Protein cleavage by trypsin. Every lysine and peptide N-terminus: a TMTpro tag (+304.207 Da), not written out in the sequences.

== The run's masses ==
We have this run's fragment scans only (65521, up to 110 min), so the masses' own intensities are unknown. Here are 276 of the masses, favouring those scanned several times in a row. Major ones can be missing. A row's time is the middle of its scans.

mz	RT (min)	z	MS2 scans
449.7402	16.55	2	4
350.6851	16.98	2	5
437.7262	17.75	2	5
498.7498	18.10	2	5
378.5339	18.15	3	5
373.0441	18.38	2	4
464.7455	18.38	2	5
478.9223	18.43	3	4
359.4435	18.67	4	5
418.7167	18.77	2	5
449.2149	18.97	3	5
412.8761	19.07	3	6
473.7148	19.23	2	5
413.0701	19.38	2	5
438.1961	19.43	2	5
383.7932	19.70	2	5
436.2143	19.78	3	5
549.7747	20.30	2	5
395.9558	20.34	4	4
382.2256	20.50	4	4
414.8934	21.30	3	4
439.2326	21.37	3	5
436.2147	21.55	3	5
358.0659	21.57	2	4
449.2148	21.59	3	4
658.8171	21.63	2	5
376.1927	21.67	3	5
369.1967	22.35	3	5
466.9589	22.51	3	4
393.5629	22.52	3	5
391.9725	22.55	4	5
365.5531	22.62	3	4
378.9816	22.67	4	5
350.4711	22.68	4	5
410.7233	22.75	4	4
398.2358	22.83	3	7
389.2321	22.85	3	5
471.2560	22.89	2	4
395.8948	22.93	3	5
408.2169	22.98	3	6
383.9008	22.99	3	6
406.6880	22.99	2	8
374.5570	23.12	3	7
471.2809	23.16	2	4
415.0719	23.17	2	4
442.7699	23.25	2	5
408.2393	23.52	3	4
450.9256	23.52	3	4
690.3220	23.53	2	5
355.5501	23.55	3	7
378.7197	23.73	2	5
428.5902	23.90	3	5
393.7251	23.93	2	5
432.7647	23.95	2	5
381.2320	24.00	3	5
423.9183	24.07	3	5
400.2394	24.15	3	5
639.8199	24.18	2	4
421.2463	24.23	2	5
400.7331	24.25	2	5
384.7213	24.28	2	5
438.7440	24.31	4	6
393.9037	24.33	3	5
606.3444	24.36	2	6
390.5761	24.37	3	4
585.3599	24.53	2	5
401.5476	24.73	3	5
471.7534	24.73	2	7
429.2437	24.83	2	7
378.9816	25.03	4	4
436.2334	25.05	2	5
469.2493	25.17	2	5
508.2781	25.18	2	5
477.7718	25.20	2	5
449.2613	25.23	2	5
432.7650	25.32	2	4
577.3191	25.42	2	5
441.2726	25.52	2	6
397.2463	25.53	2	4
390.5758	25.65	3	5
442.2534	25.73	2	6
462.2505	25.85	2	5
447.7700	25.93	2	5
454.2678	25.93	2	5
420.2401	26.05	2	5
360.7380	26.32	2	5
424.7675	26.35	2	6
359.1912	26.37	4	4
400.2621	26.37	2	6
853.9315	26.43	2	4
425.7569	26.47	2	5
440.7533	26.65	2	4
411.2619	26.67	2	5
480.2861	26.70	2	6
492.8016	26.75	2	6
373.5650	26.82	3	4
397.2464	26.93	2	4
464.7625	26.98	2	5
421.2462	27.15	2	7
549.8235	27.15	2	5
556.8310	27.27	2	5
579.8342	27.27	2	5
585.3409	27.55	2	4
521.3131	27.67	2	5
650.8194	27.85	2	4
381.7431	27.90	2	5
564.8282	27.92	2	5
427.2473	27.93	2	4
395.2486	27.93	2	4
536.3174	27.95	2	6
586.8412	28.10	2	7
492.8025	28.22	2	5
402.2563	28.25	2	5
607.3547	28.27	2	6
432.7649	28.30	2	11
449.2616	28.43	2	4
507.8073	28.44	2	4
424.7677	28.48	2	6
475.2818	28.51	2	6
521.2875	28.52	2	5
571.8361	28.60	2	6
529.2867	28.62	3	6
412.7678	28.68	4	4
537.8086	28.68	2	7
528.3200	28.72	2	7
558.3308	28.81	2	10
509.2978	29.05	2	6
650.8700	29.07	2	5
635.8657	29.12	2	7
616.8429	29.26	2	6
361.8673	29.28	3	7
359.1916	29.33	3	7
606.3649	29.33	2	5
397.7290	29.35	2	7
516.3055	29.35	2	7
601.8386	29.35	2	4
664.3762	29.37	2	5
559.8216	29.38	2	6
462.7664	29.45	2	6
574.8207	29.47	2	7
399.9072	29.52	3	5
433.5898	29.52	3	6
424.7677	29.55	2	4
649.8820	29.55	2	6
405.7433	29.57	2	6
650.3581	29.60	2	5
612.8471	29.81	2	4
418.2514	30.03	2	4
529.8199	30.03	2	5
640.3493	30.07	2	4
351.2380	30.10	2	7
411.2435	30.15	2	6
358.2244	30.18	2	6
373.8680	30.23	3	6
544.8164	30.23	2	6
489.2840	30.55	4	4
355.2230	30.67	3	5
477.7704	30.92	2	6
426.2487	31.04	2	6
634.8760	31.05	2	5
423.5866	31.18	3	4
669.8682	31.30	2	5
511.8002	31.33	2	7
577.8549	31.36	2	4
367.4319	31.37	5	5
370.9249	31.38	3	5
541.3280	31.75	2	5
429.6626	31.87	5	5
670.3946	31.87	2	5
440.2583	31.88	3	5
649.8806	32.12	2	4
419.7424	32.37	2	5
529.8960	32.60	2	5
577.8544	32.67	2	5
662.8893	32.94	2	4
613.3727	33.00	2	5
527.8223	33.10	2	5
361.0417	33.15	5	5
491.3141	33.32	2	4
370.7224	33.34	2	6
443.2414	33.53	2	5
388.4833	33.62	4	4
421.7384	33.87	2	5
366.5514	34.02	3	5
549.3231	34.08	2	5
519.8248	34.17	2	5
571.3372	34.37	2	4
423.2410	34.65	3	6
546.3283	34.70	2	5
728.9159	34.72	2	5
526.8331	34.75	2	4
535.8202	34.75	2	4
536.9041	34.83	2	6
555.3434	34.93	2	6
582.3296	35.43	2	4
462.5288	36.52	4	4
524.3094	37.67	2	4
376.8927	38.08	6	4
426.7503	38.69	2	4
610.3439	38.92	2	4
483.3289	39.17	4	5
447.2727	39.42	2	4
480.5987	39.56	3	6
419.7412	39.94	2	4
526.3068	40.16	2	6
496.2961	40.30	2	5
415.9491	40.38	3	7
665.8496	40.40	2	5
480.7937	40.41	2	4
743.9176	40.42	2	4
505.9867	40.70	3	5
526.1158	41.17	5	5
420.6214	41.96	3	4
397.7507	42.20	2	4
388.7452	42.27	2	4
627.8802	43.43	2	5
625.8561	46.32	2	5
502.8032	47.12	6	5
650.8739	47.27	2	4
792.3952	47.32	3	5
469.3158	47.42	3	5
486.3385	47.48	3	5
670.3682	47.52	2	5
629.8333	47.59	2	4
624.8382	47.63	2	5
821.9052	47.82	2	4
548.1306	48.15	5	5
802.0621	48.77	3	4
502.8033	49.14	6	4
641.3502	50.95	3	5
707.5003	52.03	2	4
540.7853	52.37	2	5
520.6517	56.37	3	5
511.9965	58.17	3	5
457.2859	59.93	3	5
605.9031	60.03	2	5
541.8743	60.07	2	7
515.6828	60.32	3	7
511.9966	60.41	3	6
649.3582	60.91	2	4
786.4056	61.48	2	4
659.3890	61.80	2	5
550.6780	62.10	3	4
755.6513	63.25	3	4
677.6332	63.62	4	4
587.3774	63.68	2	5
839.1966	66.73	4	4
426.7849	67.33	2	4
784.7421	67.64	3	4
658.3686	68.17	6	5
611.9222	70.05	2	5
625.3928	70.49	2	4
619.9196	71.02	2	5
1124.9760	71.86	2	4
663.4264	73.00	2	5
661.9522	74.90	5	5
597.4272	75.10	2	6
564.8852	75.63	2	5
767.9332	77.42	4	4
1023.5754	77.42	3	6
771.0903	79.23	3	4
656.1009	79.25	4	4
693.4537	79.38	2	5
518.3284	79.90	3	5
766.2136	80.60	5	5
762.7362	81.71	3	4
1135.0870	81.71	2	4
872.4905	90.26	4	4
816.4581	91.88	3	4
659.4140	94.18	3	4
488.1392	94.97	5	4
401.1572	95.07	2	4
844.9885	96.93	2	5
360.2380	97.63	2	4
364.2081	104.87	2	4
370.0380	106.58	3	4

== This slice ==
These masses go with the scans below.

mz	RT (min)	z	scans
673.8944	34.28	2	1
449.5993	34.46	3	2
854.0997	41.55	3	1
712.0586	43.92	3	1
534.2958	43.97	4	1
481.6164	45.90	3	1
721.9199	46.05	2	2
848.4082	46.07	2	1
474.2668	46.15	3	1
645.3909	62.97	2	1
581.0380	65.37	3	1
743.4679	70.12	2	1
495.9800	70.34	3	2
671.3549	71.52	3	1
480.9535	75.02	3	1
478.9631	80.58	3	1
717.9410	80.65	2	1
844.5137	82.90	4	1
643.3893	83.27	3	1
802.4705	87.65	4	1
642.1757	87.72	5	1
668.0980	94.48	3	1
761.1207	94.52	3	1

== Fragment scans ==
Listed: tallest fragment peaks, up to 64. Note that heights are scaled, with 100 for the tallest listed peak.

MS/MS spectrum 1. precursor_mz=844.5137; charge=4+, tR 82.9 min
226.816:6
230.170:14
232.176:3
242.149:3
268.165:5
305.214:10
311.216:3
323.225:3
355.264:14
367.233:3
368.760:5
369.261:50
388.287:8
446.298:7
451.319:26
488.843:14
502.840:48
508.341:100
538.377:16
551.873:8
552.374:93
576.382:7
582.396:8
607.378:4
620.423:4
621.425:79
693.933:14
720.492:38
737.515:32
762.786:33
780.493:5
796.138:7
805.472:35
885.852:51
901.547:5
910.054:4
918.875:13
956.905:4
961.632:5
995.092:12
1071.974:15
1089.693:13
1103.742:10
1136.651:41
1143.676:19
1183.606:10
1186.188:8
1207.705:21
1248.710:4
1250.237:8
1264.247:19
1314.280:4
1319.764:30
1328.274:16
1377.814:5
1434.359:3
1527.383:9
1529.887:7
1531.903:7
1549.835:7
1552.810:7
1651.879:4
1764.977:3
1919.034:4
Peptide call: KPGLVPADIYRPAAIDQLQVLGK
Match confidence: 99%
Peak assignments:
int(QL): 242.149
int(PGL): 268.165
tag ion: 305.214
y(3)^2+: 311.216
int(PGLV): 367.233
b(1)^2+: 369.261
b(3)^2+: 446.298
y(1): 451.319
b(4)^2+: 502.840
y(2): 508.341
b(5)^2+: 552.374
y(3): 621.425
b(8)^2+: 693.933
y(4): 720.492
b(1): 737.515
b(16)^3+: 762.786
b(17)^3+: 805.472
b(19)^3+: 885.852
b(11)-NH3^2+: 901.547
b(11)^2+: 910.054
b(20)^3+: 918.875
y(6): 961.632
y(15)^2+: 995.092
y(7): 1089.693
b(5): 1103.742
y(18)^2+: 1136.651
b(16)^2+: 1143.676
y(19)^2+: 1186.188
b(17)^2+: 1207.705
b(18)^2+: 1264.247
y(22)^2+: 1319.764
b(19)^2+: 1328.274
b(20)^2+: 1377.814
b(21)^2+: 1434.359

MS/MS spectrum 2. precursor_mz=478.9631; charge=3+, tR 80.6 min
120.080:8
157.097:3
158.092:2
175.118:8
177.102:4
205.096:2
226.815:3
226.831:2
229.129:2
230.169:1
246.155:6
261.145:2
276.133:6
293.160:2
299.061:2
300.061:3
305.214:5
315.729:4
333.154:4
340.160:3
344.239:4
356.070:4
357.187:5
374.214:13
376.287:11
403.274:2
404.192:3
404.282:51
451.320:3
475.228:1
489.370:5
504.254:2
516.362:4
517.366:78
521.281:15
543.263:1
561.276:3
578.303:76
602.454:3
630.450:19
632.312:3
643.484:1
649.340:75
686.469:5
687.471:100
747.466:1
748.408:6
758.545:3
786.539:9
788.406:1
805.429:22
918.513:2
Peptide call: VLLGVAGFQAR
Match confidence: 99%
Peak assignments:
imm F: 120.080
int(GV): 157.097
y(1)-NH3: 158.092
y(1): 175.118
int(GF-CO): 177.102
int(GF): 205.096
y(2)-NH3: 229.129
y(2): 246.155
y(4)^2+: 261.145
int(FQ): 276.133
tag ion: 305.214
int(GFQ): 333.154
y(3)-NH3: 357.187
y(3): 374.214
a(1): 376.287
int(AGFQ): 404.192
b(1): 404.282
a(2): 489.370
y(4)-NH3: 504.254
b(2): 517.366
y(4): 521.281
y(5)-NH3: 561.276
y(5): 578.303
a(3): 602.454
b(3): 630.450
y(6)-NH3: 632.312
y(6): 649.340
b(4): 687.471
y(7): 748.408
a(5): 758.545
b(5): 786.539
y(8)-NH3: 788.406
y(8): 805.429
y(9): 918.513

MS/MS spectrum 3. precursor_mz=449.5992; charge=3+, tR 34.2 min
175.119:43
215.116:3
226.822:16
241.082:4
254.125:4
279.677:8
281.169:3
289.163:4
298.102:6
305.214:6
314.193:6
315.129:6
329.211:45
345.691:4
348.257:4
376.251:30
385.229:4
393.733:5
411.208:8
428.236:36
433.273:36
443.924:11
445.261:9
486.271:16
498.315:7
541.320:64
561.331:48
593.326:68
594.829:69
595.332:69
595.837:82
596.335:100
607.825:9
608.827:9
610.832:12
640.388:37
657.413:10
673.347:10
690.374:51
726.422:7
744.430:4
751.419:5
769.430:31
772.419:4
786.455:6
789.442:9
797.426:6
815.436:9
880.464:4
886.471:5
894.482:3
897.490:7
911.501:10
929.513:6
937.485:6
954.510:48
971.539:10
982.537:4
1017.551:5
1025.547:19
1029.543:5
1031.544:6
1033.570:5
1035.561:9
Peptide call: AGQEVLNRR
Match confidence: 99%
Peak assignments:
y(1): 175.119
y(4)^2+: 279.677
tag ion: 305.214
y(2)-NH3: 314.193
int(GQE): 315.129
y(5)^2+: 329.211
a(1): 348.257
b(1): 376.251
y(6)^2+: 393.733
y(3)-NH3: 428.236
b(2): 433.273
prec-NH3^3+: 443.924
y(3): 445.261
y(8)^2+: 486.271
y(4)-NH3: 541.320
b(3): 561.331
y(5)-NH3: 640.388
y(5): 657.413
b(4)-NH3: 673.347
b(4): 690.374
y(6)-NH3: 769.430
b(5)-NH3: 772.419
y(6): 786.455
b(5): 789.442
y(7)-NH3: 897.490
y(8)-NH3: 954.510
y(8): 971.539

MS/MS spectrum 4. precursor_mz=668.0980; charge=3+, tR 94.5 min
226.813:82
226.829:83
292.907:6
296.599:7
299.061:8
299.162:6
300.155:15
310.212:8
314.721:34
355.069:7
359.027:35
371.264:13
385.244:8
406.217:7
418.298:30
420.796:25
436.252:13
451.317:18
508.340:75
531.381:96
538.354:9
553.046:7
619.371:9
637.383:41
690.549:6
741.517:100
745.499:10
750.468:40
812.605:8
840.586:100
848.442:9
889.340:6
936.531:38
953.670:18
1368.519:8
Peptide call: LIPLVILN[Deamidated]ALEGK
Match confidence: 90%
Peak assignments:
int(LN[Deamidated]A): 300.155
int(PLV): 310.212
b(1): 418.298
y(1): 451.317
y(2): 508.340
b(2): 531.381
y(3)-H2O: 619.371
y(3): 637.383
b(4): 741.517
y(4): 750.468
b(5): 840.586
y(6): 936.531
b(6): 953.670

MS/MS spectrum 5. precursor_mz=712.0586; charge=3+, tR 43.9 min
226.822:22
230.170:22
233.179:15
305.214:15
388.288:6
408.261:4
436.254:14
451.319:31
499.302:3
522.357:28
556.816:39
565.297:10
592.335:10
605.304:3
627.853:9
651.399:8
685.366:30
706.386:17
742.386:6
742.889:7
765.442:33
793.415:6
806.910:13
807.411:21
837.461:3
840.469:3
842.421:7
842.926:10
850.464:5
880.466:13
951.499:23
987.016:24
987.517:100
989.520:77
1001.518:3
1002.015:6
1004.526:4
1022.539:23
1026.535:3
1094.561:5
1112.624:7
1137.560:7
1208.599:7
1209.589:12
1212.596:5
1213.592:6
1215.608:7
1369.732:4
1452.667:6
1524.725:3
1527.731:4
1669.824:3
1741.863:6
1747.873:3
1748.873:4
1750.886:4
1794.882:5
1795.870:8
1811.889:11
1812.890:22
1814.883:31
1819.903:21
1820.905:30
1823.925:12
Peptide call: MEKDAADNEAK
Match confidence: 99%
Peak assignments:
tag ion: 305.214
a(1): 408.261
b(1): 436.254
y(1): 451.319
b(3)^2+: 499.302
y(2): 522.357
b(4)^2+: 556.816
b(2): 565.297
b(5)^2+: 592.335
b(6)^2+: 627.853
y(3): 651.399
b(7)^2+: 685.366
prec-NH3^3+: 706.386
b(8)^2+: 742.386
b(8)^2+ M+1: 742.889
y(4): 765.442
b(9)^2+: 806.910
b(9)^2+ M+1: 807.411
b(10)^2+: 842.421
b(10)^2+ M+1: 842.926
y(5): 880.466
y(6): 951.499
y(7)-H2O: 1004.526
y(7): 1022.539
b(4): 1112.624
y(8): 1137.560
b(7): 1369.732

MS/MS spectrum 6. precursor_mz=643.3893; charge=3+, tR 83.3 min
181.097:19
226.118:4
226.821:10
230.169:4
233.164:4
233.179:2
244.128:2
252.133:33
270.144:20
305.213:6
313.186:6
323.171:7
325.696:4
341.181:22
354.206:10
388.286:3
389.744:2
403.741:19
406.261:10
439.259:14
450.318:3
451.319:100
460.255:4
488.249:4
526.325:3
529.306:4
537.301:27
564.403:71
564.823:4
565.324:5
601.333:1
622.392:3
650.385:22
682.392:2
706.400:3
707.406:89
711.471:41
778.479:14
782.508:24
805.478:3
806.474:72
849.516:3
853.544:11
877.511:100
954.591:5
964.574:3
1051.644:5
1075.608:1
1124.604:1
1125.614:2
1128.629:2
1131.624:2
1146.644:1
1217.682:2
Peptide call: TMIGVAPTAAFIK
Match confidence: 99%
Peak assignments:
int(TAA-H2O): 226.118
int(TAA): 244.128
int(APT-H2O): 252.133
int(APT): 270.144
tag ion: 305.213
int(APTA): 341.181
b(1): 406.261
y(1): 451.319
int(PTAAF): 488.249
y(7)^2+: 526.325
b(2): 537.301
y(2): 564.403
int(PTAAFI): 601.333
a(3): 622.392
b(3): 650.385
b(4): 707.406
y(3): 711.471
a(5): 778.479
y(4): 782.508
b(5): 806.474
a(6): 849.516
y(5): 853.544
b(6): 877.511
y(6): 954.591
prec^2+: 964.574
y(7): 1051.644
b(8): 1075.608
b(9)-H2O: 1128.629
b(9): 1146.644
b(10): 1217.682

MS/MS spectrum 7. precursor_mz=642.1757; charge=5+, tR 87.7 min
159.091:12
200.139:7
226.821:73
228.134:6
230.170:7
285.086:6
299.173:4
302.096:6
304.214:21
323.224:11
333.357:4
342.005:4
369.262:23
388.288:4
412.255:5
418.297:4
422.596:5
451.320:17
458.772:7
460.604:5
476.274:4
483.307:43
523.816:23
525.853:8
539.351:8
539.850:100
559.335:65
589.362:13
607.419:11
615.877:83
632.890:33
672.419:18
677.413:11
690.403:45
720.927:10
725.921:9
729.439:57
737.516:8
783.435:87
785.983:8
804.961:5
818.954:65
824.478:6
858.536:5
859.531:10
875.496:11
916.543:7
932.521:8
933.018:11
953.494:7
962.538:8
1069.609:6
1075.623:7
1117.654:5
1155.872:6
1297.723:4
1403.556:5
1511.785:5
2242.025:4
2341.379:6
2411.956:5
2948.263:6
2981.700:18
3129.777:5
Peptide call: KPMLWDADALNLLAINPDKR
Match confidence: 99%
Peak assignments:
imm W: 159.091
int(LN-CO): 200.139
int(LN): 228.134
int(ALN): 299.173
int(DAD): 302.096
y(2)^2+: 304.214
b(1)^2+: 369.262
int(ALNL): 412.255
b(3)^2+: 483.307
y(6)^2+: 523.816
b(4)^2+: 539.850
y(7)^2+: 559.335
y(2): 607.419
y(8)^2+: 615.877
b(5)^2+: 632.890
y(9)^2+: 672.419
b(6)^2+: 690.403
y(10)-NH3^2+: 720.927
b(7)^2+: 725.921
y(10)^2+: 729.439
b(1): 737.516
b(8)^2+: 783.435
y(11)^2+: 785.983
b(9)^2+: 818.954
b(10)^2+: 875.496
b(11)^2+: 932.521
b(11)^2+ M+1: 933.018
y(7): 1117.654

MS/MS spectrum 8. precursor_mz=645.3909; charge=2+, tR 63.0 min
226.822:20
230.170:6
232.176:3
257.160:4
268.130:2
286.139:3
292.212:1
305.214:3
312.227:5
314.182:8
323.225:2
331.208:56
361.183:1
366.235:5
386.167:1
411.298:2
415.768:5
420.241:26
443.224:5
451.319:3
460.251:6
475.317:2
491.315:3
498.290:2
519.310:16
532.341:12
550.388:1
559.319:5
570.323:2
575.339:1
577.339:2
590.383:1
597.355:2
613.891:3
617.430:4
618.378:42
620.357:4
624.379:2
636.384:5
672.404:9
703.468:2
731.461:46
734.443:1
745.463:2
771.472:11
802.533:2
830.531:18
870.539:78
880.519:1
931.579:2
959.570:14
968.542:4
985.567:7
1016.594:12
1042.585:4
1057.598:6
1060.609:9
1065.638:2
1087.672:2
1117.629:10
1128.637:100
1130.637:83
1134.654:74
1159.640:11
Peptide call: DVVLVEGVR
Match confidence: 99%
Peak assignments:
y(2)-NH3: 257.160
int(VEG-H2O): 268.130
int(VEG): 286.139
tag ion: 305.214
int(VVL): 312.227
y(3)-NH3: 314.182
y(3): 331.208
int(VVLV): 411.298
b(1): 420.241
y(4)-NH3: 443.224
y(4): 460.251
a(2): 491.315
b(2): 519.310
y(5): 559.319
a(3): 590.383
b(3): 618.378
prec-H2O^2+: 636.384
y(6): 672.404
a(4): 703.468
b(4): 731.461
y(7): 771.472
a(5): 802.533
b(5): 830.531
y(8): 870.539
a(6): 931.579
b(6): 959.570
b(7): 1016.594

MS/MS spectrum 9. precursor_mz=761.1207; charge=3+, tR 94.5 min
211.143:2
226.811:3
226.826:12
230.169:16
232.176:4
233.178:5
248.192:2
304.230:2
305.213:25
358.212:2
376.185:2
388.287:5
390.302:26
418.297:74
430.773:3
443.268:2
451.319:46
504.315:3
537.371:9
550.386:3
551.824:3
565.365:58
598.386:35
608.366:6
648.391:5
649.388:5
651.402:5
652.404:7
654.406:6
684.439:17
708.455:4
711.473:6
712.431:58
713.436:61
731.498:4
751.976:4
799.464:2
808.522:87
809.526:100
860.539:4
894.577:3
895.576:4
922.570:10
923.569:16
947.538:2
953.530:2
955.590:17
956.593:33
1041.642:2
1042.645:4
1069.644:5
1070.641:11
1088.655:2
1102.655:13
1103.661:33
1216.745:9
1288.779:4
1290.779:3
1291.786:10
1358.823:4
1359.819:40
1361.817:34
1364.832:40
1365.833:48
Peptide call: ILSLEQNLLNMASVK
Match confidence: 99%
Peak assignments:
tag ion: 305.213
a(1): 390.302
b(1): 418.297
y(1): 451.319
y(2): 550.386
y(4): 708.455
b(4): 731.498
b(5): 860.539
y(6): 953.530
Likely co-fragmented peptide: LFFPLFK (2+, m/z 760.48): b(2) 565.365, y(2) 598.386, y(3) 711.473, b(3) 712.431, y(4) 808.522, b(5) 922.570, y(5) 955.590, b(6) 1069.644, y(6) 1102.655

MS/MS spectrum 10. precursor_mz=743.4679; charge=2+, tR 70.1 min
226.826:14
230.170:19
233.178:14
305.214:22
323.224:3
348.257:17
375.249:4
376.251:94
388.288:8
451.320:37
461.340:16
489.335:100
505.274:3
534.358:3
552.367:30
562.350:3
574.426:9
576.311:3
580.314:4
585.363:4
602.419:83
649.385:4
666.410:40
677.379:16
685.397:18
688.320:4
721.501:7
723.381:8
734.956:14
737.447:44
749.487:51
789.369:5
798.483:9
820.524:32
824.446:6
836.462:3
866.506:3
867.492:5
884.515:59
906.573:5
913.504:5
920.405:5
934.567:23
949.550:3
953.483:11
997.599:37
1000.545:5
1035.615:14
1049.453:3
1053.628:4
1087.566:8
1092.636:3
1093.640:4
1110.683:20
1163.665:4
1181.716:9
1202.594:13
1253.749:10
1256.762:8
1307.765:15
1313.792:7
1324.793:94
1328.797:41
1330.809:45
Peptide call: AIIFANTK
Match confidence: 99%
Peak assignments:
tag ion: 305.214
a(1): 348.257
b(1): 376.251
y(1): 451.320
a(2): 461.340
b(2): 489.335
y(2)-H2O: 534.358
y(2): 552.367
a(3): 574.426
b(3): 602.419
y(3)-NH3: 649.385
y(3): 666.410
prec-NH3^2+: 734.956
y(4): 737.447
b(4): 749.487
b(5): 820.524
y(5)-H2O: 866.506
y(5)-NH3: 867.492
y(5): 884.515
a(6): 906.573
b(6): 934.567
y(6): 997.599
b(7): 1035.615
y(7): 1110.683

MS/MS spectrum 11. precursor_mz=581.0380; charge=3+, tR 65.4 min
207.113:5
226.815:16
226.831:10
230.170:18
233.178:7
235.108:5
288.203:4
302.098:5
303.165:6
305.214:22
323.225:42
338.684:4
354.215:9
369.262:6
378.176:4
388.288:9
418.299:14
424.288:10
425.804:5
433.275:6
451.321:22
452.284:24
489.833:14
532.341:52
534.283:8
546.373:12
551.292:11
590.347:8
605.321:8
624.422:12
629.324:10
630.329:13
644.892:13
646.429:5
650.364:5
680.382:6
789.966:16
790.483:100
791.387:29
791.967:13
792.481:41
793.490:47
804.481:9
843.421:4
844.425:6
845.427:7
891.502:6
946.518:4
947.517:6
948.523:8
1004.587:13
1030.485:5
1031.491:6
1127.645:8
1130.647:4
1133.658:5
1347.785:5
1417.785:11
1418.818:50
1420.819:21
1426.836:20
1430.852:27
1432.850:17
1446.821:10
Peptide call: KLQLVGVGYR
Match confidence: 90%
Peak assignments:
tag ion: 305.214
b(1)^2+: 369.262
y(3)-NH3: 378.176
b(2)^2+: 425.804
b(3)^2+: 489.833
b(4)^2+: 546.373
y(5): 551.292
b(6)^2+: 624.422
y(6): 650.364
y(8): 891.502
y(9): 1004.587

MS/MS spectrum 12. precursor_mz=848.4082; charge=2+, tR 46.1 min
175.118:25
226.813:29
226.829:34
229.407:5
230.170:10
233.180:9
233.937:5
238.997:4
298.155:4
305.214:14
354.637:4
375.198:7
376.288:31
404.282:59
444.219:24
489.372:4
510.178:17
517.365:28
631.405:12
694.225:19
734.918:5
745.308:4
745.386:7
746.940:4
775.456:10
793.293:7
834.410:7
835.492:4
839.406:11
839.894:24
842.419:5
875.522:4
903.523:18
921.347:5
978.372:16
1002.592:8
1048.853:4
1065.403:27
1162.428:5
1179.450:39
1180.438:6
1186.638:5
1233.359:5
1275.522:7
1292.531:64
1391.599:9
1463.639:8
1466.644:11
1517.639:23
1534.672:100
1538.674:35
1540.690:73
Peptide call: none found

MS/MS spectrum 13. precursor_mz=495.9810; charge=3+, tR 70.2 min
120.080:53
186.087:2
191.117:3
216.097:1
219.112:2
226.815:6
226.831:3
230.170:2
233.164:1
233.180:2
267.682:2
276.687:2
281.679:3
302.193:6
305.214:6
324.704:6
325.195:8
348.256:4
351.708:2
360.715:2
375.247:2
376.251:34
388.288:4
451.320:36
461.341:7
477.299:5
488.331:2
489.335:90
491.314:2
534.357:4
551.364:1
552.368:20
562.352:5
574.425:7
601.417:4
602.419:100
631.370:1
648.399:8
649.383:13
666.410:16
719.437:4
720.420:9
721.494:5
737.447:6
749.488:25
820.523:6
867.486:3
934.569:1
The same neutral mass as scan 10, in a different charge state and at about the same time. Shared peaks include that scan's b(3), b(4), b(5), b(6), y(1), y(2), y(3) and y(4).
Peptide call: AIIFANTK
Match confidence: 99%
Peak assignments:
imm F: 120.080
int(AN): 186.087
int(FA-CO): 191.117
int(NT): 216.097
int(FA): 219.112
y(2)-H2O^2+: 267.682
y(2)^2+: 276.687
tag ion: 305.214
y(3)-H2O^2+: 324.704
y(3)-NH3^2+: 325.195
a(1): 348.256
y(4)-NH3^2+: 360.715
b(1): 376.251
y(1): 451.320
a(2): 461.341
b(2): 489.335
y(2)-H2O: 534.357
y(2): 552.368
a(3): 574.425
b(3): 602.419
y(3)-H2O: 648.399
y(3)-NH3: 649.383
y(3): 666.410
y(4)-H2O: 719.437
y(4)-NH3: 720.420
a(4): 721.494
y(4): 737.447
b(4): 749.488
b(5): 820.523
y(5)-NH3: 867.486
b(6): 934.569

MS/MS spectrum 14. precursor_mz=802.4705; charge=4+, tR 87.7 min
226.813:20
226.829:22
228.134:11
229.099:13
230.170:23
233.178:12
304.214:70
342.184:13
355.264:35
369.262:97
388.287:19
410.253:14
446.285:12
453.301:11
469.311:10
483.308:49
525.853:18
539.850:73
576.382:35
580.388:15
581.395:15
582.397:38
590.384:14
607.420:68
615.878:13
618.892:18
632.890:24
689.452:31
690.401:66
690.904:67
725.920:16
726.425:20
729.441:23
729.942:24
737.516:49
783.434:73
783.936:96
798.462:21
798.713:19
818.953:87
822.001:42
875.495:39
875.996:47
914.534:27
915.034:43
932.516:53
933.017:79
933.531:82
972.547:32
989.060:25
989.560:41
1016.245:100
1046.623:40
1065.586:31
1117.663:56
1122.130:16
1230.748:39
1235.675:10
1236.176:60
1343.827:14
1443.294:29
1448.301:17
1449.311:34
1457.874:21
The same neutral mass as scan 7, in a different charge state and at about the same time. The peaks in common include scan 7's b(9)^2+, b(10)^2+, b(11)^2+, y(2), y(2)^2+, y(7), y(8)^2+ and y(10)^2+.
Peptide call: KPMLWDADALNLLAINPDKR
Match confidence: 99%
Peak assignments:
int(LN): 228.134
int(PM): 229.099
y(2)^2+: 304.214
int(PML): 342.184
b(1)^2+: 369.262
y(4)^2+: 410.253
b(3)^2+: 483.308
b(4)^2+: 539.850
y(2): 607.420
y(8)^2+: 615.878
b(5)^2+: 632.890
b(6)^2+: 690.401
b(6)^2+ M+1: 690.904
b(7)^2+: 725.920
b(7)^2+ M+1: 726.425
y(10)^2+: 729.441
y(10)^2+ M+1: 729.942
b(1): 737.516
b(8)^2+: 783.434
b(8)^2+ M+1: 783.936
b(9)^2+: 818.953
b(10)^2+: 875.495
b(10)^2+ M+1: 875.996
y(14)^2+: 914.534
y(14)^2+ M+1: 915.034
b(11)^2+: 932.516
b(11)^2+ M+1: 933.017
b(12)^2+: 989.060
b(12)^2+ M+1: 989.560
y(6): 1046.623
y(7): 1117.663
y(8): 1230.748
y(19)^2+: 1235.675
y(9): 1343.827
y(10): 1457.874

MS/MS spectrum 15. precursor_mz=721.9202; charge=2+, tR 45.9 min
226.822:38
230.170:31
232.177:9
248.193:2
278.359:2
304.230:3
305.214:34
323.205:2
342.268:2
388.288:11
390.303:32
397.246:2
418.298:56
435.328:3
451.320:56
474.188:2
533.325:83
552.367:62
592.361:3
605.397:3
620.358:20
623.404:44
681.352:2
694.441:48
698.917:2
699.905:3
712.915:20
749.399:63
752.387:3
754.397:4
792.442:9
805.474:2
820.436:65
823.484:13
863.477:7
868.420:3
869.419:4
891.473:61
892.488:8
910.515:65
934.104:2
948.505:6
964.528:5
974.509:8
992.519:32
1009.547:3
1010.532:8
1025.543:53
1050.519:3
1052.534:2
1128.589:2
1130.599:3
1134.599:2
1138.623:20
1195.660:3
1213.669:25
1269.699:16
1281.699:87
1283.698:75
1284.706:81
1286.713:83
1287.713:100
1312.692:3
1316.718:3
Peptide call: IDSEAATK
Match confidence: 99%
Peak assignments:
tag ion: 305.214
a(1): 390.303
b(1): 418.298
y(1): 451.320
b(2): 533.325
y(2): 552.367
a(3): 592.361
y(3)-H2O: 605.397
b(3): 620.358
y(3): 623.404
y(4): 694.441
prec-H2O^2+: 712.915
b(4): 749.399
a(5): 792.442
y(5)-H2O: 805.474
b(5): 820.436
y(5): 823.484
a(6): 863.477
b(6): 891.473
y(6): 910.515
a(7): 964.528
b(7)-H2O: 974.509
b(7): 992.519
y(7): 1025.543

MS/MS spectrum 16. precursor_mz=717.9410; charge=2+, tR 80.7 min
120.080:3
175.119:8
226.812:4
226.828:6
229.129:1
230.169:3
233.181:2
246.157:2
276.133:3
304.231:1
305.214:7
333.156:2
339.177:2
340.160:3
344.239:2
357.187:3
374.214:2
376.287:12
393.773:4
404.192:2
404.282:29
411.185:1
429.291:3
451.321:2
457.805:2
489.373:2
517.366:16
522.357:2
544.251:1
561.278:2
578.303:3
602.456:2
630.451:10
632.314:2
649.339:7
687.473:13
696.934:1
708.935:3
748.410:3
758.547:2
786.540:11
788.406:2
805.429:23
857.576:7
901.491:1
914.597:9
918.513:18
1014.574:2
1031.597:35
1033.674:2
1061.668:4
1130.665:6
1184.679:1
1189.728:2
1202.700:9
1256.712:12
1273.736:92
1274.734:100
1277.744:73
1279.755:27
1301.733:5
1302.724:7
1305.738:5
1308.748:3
Same neutral mass as scan 2, in a different charge state and at about the same time. Shared peaks include scan 2's y(1), y(2), y(3), y(5), y(6), y(7), y(8) and y(9).
Peptide call: VLLGVAGFQAR
Match confidence: 99%
Peak assignments:
imm F: 120.080
y(1): 175.119
y(2)-NH3: 229.129
y(2): 246.157
int(AGF): 276.133
tag ion: 305.214
int(GFQ): 333.156
y(3)-NH3: 357.187
y(3): 374.214
a(1): 376.287
int(AGFQ): 404.192
b(1): 404.282
a(2): 489.373
b(2): 517.366
y(5)-NH3: 561.278
y(5): 578.303
a(3): 602.456
b(3): 630.451
y(6)-NH3: 632.314
y(6): 649.339
b(4): 687.473
prec-H2O^2+: 708.935
y(7): 748.410
a(5): 758.547
b(5): 786.540
y(8)-NH3: 788.406
y(8): 805.429
b(6): 857.576
y(9)-NH3: 901.491
b(7): 914.597
y(9): 918.513
y(10)-NH3: 1014.574
y(10): 1031.597
a(8): 1033.674
b(8): 1061.668
b(9): 1189.728

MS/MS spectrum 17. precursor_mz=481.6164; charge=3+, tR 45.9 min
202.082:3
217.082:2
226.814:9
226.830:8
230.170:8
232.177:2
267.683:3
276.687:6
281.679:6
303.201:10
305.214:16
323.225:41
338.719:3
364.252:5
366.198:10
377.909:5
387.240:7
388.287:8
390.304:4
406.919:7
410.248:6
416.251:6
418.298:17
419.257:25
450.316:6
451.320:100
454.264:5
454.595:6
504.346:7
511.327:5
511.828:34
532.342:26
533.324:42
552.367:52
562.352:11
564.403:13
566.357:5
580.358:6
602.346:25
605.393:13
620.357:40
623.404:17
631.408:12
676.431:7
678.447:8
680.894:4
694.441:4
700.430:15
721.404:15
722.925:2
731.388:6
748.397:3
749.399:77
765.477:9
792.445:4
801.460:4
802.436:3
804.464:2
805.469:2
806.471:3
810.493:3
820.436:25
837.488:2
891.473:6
Same neutral mass as scan 15, at another charge and at about the same time. Recurring here: scan 15's b(3), b(4), b(5), b(6), y(1), y(2), y(3) and y(4).
Peptide call: IDSEAATK
Match confidence: 99%
Peak assignments:
int(SE): 217.082
y(2)-H2O^2+: 267.683
y(2)^2+: 276.687
y(3)-H2O^2+: 303.201
tag ion: 305.214
y(4)-H2O^2+: 338.719
a(1): 390.304
b(1): 418.298
y(1): 451.320
b(2): 533.324
y(2): 552.367
b(3)-H2O: 602.346
y(3)-H2O: 605.393
b(3): 620.357
y(3): 623.404
y(4)-H2O: 676.431
y(4): 694.441
a(4): 721.404
b(4)-H2O: 731.388
b(4): 749.399
a(5): 792.445
y(5)-H2O: 805.469
b(5): 820.436
b(6): 891.473

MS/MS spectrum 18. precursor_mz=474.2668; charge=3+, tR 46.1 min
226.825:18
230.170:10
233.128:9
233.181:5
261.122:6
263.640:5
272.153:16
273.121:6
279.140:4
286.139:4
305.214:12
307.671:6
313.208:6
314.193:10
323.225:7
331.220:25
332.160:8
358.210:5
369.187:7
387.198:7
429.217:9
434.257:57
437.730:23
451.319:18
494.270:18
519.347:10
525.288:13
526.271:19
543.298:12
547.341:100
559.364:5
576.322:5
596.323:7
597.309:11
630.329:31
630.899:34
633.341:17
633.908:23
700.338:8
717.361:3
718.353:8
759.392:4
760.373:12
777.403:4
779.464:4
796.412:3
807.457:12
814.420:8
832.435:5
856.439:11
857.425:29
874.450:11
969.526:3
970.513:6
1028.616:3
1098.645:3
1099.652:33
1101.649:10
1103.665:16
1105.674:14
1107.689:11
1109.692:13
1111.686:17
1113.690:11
Peptide call: ELPYAPDRR
Match confidence: 99%
Peak assignments:
int(PY-CO): 233.128
int(PY): 261.122
y(4)-NH3^2+: 263.640
y(4)^2+: 272.153
tag ion: 305.214
y(5)^2+: 307.671
y(2)-H2O: 313.208
y(2)-NH3: 314.193
y(2): 331.220
int(PYA): 332.160
int(PDR): 369.187
y(3)-NH3: 429.217
b(1): 434.257
y(7)^2+: 437.730
y(8)^2+: 494.270
a(2): 519.347
y(4)-H2O: 525.288
y(4)-NH3: 526.271
y(4): 543.298
b(2): 547.341
y(5)-H2O: 596.323
y(5)-NH3: 597.309
int(PYAPDR): 700.338
y(6)-H2O: 759.392
y(6)-NH3: 760.373
y(6): 777.403
a(4): 779.464
b(4): 807.457
y(7)-H2O: 856.439
y(7)-NH3: 857.425
y(7): 874.450
y(8)-H2O: 969.526
y(8)-NH3: 970.513

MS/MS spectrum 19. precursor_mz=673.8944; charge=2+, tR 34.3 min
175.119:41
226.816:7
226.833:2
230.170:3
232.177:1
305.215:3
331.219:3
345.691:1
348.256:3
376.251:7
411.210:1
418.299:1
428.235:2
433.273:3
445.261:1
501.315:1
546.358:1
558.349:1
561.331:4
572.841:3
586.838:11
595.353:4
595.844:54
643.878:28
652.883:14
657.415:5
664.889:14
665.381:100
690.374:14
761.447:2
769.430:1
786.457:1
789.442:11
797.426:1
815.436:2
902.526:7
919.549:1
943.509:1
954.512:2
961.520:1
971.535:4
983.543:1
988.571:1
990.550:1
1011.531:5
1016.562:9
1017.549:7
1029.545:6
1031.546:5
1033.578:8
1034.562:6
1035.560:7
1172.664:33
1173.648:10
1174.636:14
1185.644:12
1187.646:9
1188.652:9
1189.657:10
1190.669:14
The same neutral mass as scan 3, at another charge and at about the same time. Recurring here: that scan's b(3), b(4), b(5), y(1), y(3), y(5), y(6) and y(8).
Peptide call: AGQEVLNRR
Match confidence: 99%
Peak assignments:
y(1): 175.119
tag ion: 305.215
y(2): 331.219
a(1): 348.256
b(1): 376.251
y(3)-NH3: 428.235
b(2): 433.273
y(3): 445.261
y(4): 558.349
b(3): 561.331
b(8)^2+: 586.838
y(5): 657.415
prec-H2O^2+: 664.889
prec-NH3^2+: 665.381
b(4): 690.374
a(5): 761.447
y(6)-NH3: 769.430
y(6): 786.457
b(5): 789.442
b(6): 902.526
y(8)-NH3: 954.512
y(8): 971.535
a(7): 988.571
b(7): 1016.562
b(8): 1172.664

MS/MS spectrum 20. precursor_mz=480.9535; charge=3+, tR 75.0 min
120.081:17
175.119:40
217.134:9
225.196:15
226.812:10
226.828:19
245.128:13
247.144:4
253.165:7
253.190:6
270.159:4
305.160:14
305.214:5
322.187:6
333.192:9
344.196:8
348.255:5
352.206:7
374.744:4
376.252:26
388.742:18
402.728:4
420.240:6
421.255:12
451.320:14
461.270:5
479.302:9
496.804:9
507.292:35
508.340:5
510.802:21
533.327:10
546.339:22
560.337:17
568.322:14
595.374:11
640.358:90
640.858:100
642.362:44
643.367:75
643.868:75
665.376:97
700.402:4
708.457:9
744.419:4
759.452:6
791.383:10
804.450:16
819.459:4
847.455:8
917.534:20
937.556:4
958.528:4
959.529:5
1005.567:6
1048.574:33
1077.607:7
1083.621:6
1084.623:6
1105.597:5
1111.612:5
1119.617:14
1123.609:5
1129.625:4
Peptide call: AMLRPFVFR
Match confidence: 99%
Peak assignments:
imm F: 120.081
y(1): 175.119
y(2)-NH3: 305.160
tag ion: 305.214
y(2): 322.187
y(5)^2+: 333.192
int(PFV): 344.196
a(1): 348.255
b(1): 376.252
b(4)^2+: 388.742
y(6)-NH3^2+: 402.728
y(3): 421.255
a(2): 479.302
b(2): 507.292
b(6)^2+: 510.802
b(7)^2+: 560.337
y(4): 568.322
y(5): 665.376
b(4)-NH3: 759.452
y(6)-NH3: 804.450
y(7)-NH3: 917.534
y(8)-NH3: 1048.574

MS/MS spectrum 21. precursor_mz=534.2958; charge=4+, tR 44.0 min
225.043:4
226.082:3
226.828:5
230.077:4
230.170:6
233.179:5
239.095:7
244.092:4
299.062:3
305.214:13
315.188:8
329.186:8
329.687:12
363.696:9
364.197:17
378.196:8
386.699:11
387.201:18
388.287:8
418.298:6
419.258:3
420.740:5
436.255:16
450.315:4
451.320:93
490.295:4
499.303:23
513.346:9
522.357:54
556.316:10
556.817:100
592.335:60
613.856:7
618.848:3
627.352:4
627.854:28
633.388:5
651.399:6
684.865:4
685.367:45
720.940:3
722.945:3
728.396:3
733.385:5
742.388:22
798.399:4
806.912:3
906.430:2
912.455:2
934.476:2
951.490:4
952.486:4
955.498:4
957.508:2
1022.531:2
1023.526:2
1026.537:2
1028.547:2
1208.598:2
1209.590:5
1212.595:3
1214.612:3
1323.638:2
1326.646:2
The same neutral mass as scan 5, in a different charge state and at about the same time. Recurring here: that scan's b(5)^2+, b(6)^2+, b(7)^2+, b(8)^2+, b(9)^2+, y(1), y(2) and y(3).
Peptide call: MEKDAADNEAK
Match confidence: 99%
Peak assignments:
int(NE-H2O): 226.082
int(DN): 230.077
int(NE): 244.092
tag ion: 305.214
b(1): 436.255
y(1): 451.320
b(3)-H2O^2+: 490.295
b(3)^2+: 499.303
y(2): 522.357
b(4)^2+: 556.817
b(5)^2+: 592.335
b(6)-H2O^2+: 618.848
b(6)^2+: 627.854
y(3)-H2O: 633.388
y(3): 651.399
b(7)^2+: 685.367
b(8)-H2O^2+: 733.385
b(8)^2+: 742.388
b(9)-NH3^2+: 798.399
b(9)^2+: 806.912
y(6)-NH3: 934.476

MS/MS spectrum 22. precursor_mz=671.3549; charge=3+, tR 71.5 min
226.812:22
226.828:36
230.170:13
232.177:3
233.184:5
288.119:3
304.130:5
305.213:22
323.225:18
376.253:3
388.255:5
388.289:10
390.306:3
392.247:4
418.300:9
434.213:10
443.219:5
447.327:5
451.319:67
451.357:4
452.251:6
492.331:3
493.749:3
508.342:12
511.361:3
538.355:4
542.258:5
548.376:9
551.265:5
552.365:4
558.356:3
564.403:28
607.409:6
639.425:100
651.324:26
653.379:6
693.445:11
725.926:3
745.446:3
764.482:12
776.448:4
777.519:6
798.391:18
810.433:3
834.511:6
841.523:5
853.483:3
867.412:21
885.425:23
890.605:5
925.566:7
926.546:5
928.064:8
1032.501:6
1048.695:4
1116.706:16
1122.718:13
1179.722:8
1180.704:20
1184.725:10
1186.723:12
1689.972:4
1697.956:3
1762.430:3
Peptide call: SSGDFSFSEAELK
Match confidence: 99%
Peak assignments:
int(SEA): 288.119
tag ion: 305.213
b(1): 392.247
y(1): 451.319
y(2): 564.403
b(4): 651.324
y(3): 693.445
y(4): 764.482
b(5): 798.391
b(6)-H2O: 867.412
b(6): 885.425
b(7): 1032.501

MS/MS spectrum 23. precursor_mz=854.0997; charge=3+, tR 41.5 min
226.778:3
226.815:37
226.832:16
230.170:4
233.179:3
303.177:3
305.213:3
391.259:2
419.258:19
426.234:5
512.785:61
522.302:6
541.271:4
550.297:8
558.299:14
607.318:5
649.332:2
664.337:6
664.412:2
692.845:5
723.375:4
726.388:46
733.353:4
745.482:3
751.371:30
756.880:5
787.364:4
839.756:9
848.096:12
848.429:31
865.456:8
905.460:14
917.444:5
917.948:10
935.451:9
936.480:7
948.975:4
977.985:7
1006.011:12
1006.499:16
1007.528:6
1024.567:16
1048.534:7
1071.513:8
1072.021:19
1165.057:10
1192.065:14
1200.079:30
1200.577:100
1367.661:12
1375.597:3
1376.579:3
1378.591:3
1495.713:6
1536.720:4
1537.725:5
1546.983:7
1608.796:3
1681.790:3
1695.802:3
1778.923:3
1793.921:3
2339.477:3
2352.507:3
Peptide call: NMGGSPSIQSGTDAARPAPGTAGR
Match confidence: 99%
Peak assignments:
y(3): 303.177
tag ion: 305.213
a(1): 391.259
b(1): 419.258
int(PSIQ): 426.234
y(11)^2+: 512.785
a(2): 522.302
y(6)-NH3: 541.271
b(2): 550.297
y(6): 558.299
b(3): 607.318
y(14)^2+: 649.332
b(4): 664.337
y(15)^2+: 692.845
a(5): 723.375
y(8): 726.388
b(5)-H2O: 733.353
b(5): 751.371
y(16)^2+: 756.880
prec-H2O^3+: 848.096
b(6): 848.429
y(9)-NH3: 865.456
y(19)^2+: 905.460
b(7)-H2O: 917.444
b(16)^2+: 917.948
b(7): 935.451
y(20)^2+: 948.975
y(22)^2+: 1006.011
y(11)-NH3: 1007.528
y(11): 1024.567
b(8): 1048.534
y(23)^2+: 1071.513
y(23)^2+ M+1: 1072.021
b(22)^2+: 1165.057
y(15)-NH3: 1367.661
y(16)-NH3: 1495.713
b(13): 1536.720
b(13) M+1: 1537.725
y(17)-NH3: 1608.796

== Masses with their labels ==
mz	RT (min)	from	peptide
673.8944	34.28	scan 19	AGQEVLNRR
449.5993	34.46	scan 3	AGQEVLNRR
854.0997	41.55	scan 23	NMGGSPSIQSGTDAARPAPGTAGR
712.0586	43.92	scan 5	MEKDAADNEAK
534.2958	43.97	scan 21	MEKDAADNEAK
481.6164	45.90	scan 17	IDSEAATK
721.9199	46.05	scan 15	IDSEAATK
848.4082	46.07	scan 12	unknown
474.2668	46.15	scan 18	ELPYAPDRR
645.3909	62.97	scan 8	DVVLVEGVR
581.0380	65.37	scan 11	KLQLVGVGYR
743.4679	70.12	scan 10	AIIFANTK
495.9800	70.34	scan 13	AIIFANTK
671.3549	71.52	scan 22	SSGDFSFSEAELK
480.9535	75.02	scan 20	AMLRPFVFR
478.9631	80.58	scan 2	VLLGVAGFQAR
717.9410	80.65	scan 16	VLLGVAGFQAR
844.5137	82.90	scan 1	KPGLVPADIYRPAAIDQLQVLGK
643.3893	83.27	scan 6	TMIGVAPTAAFIK
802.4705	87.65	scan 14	KPMLWDADALNLLAINPDKR
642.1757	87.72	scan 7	KPMLWDADALNLLAINPDKR
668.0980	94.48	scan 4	LIPLVILN[Deamidated]ALEGK
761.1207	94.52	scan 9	ILSLEQNLLNMASVK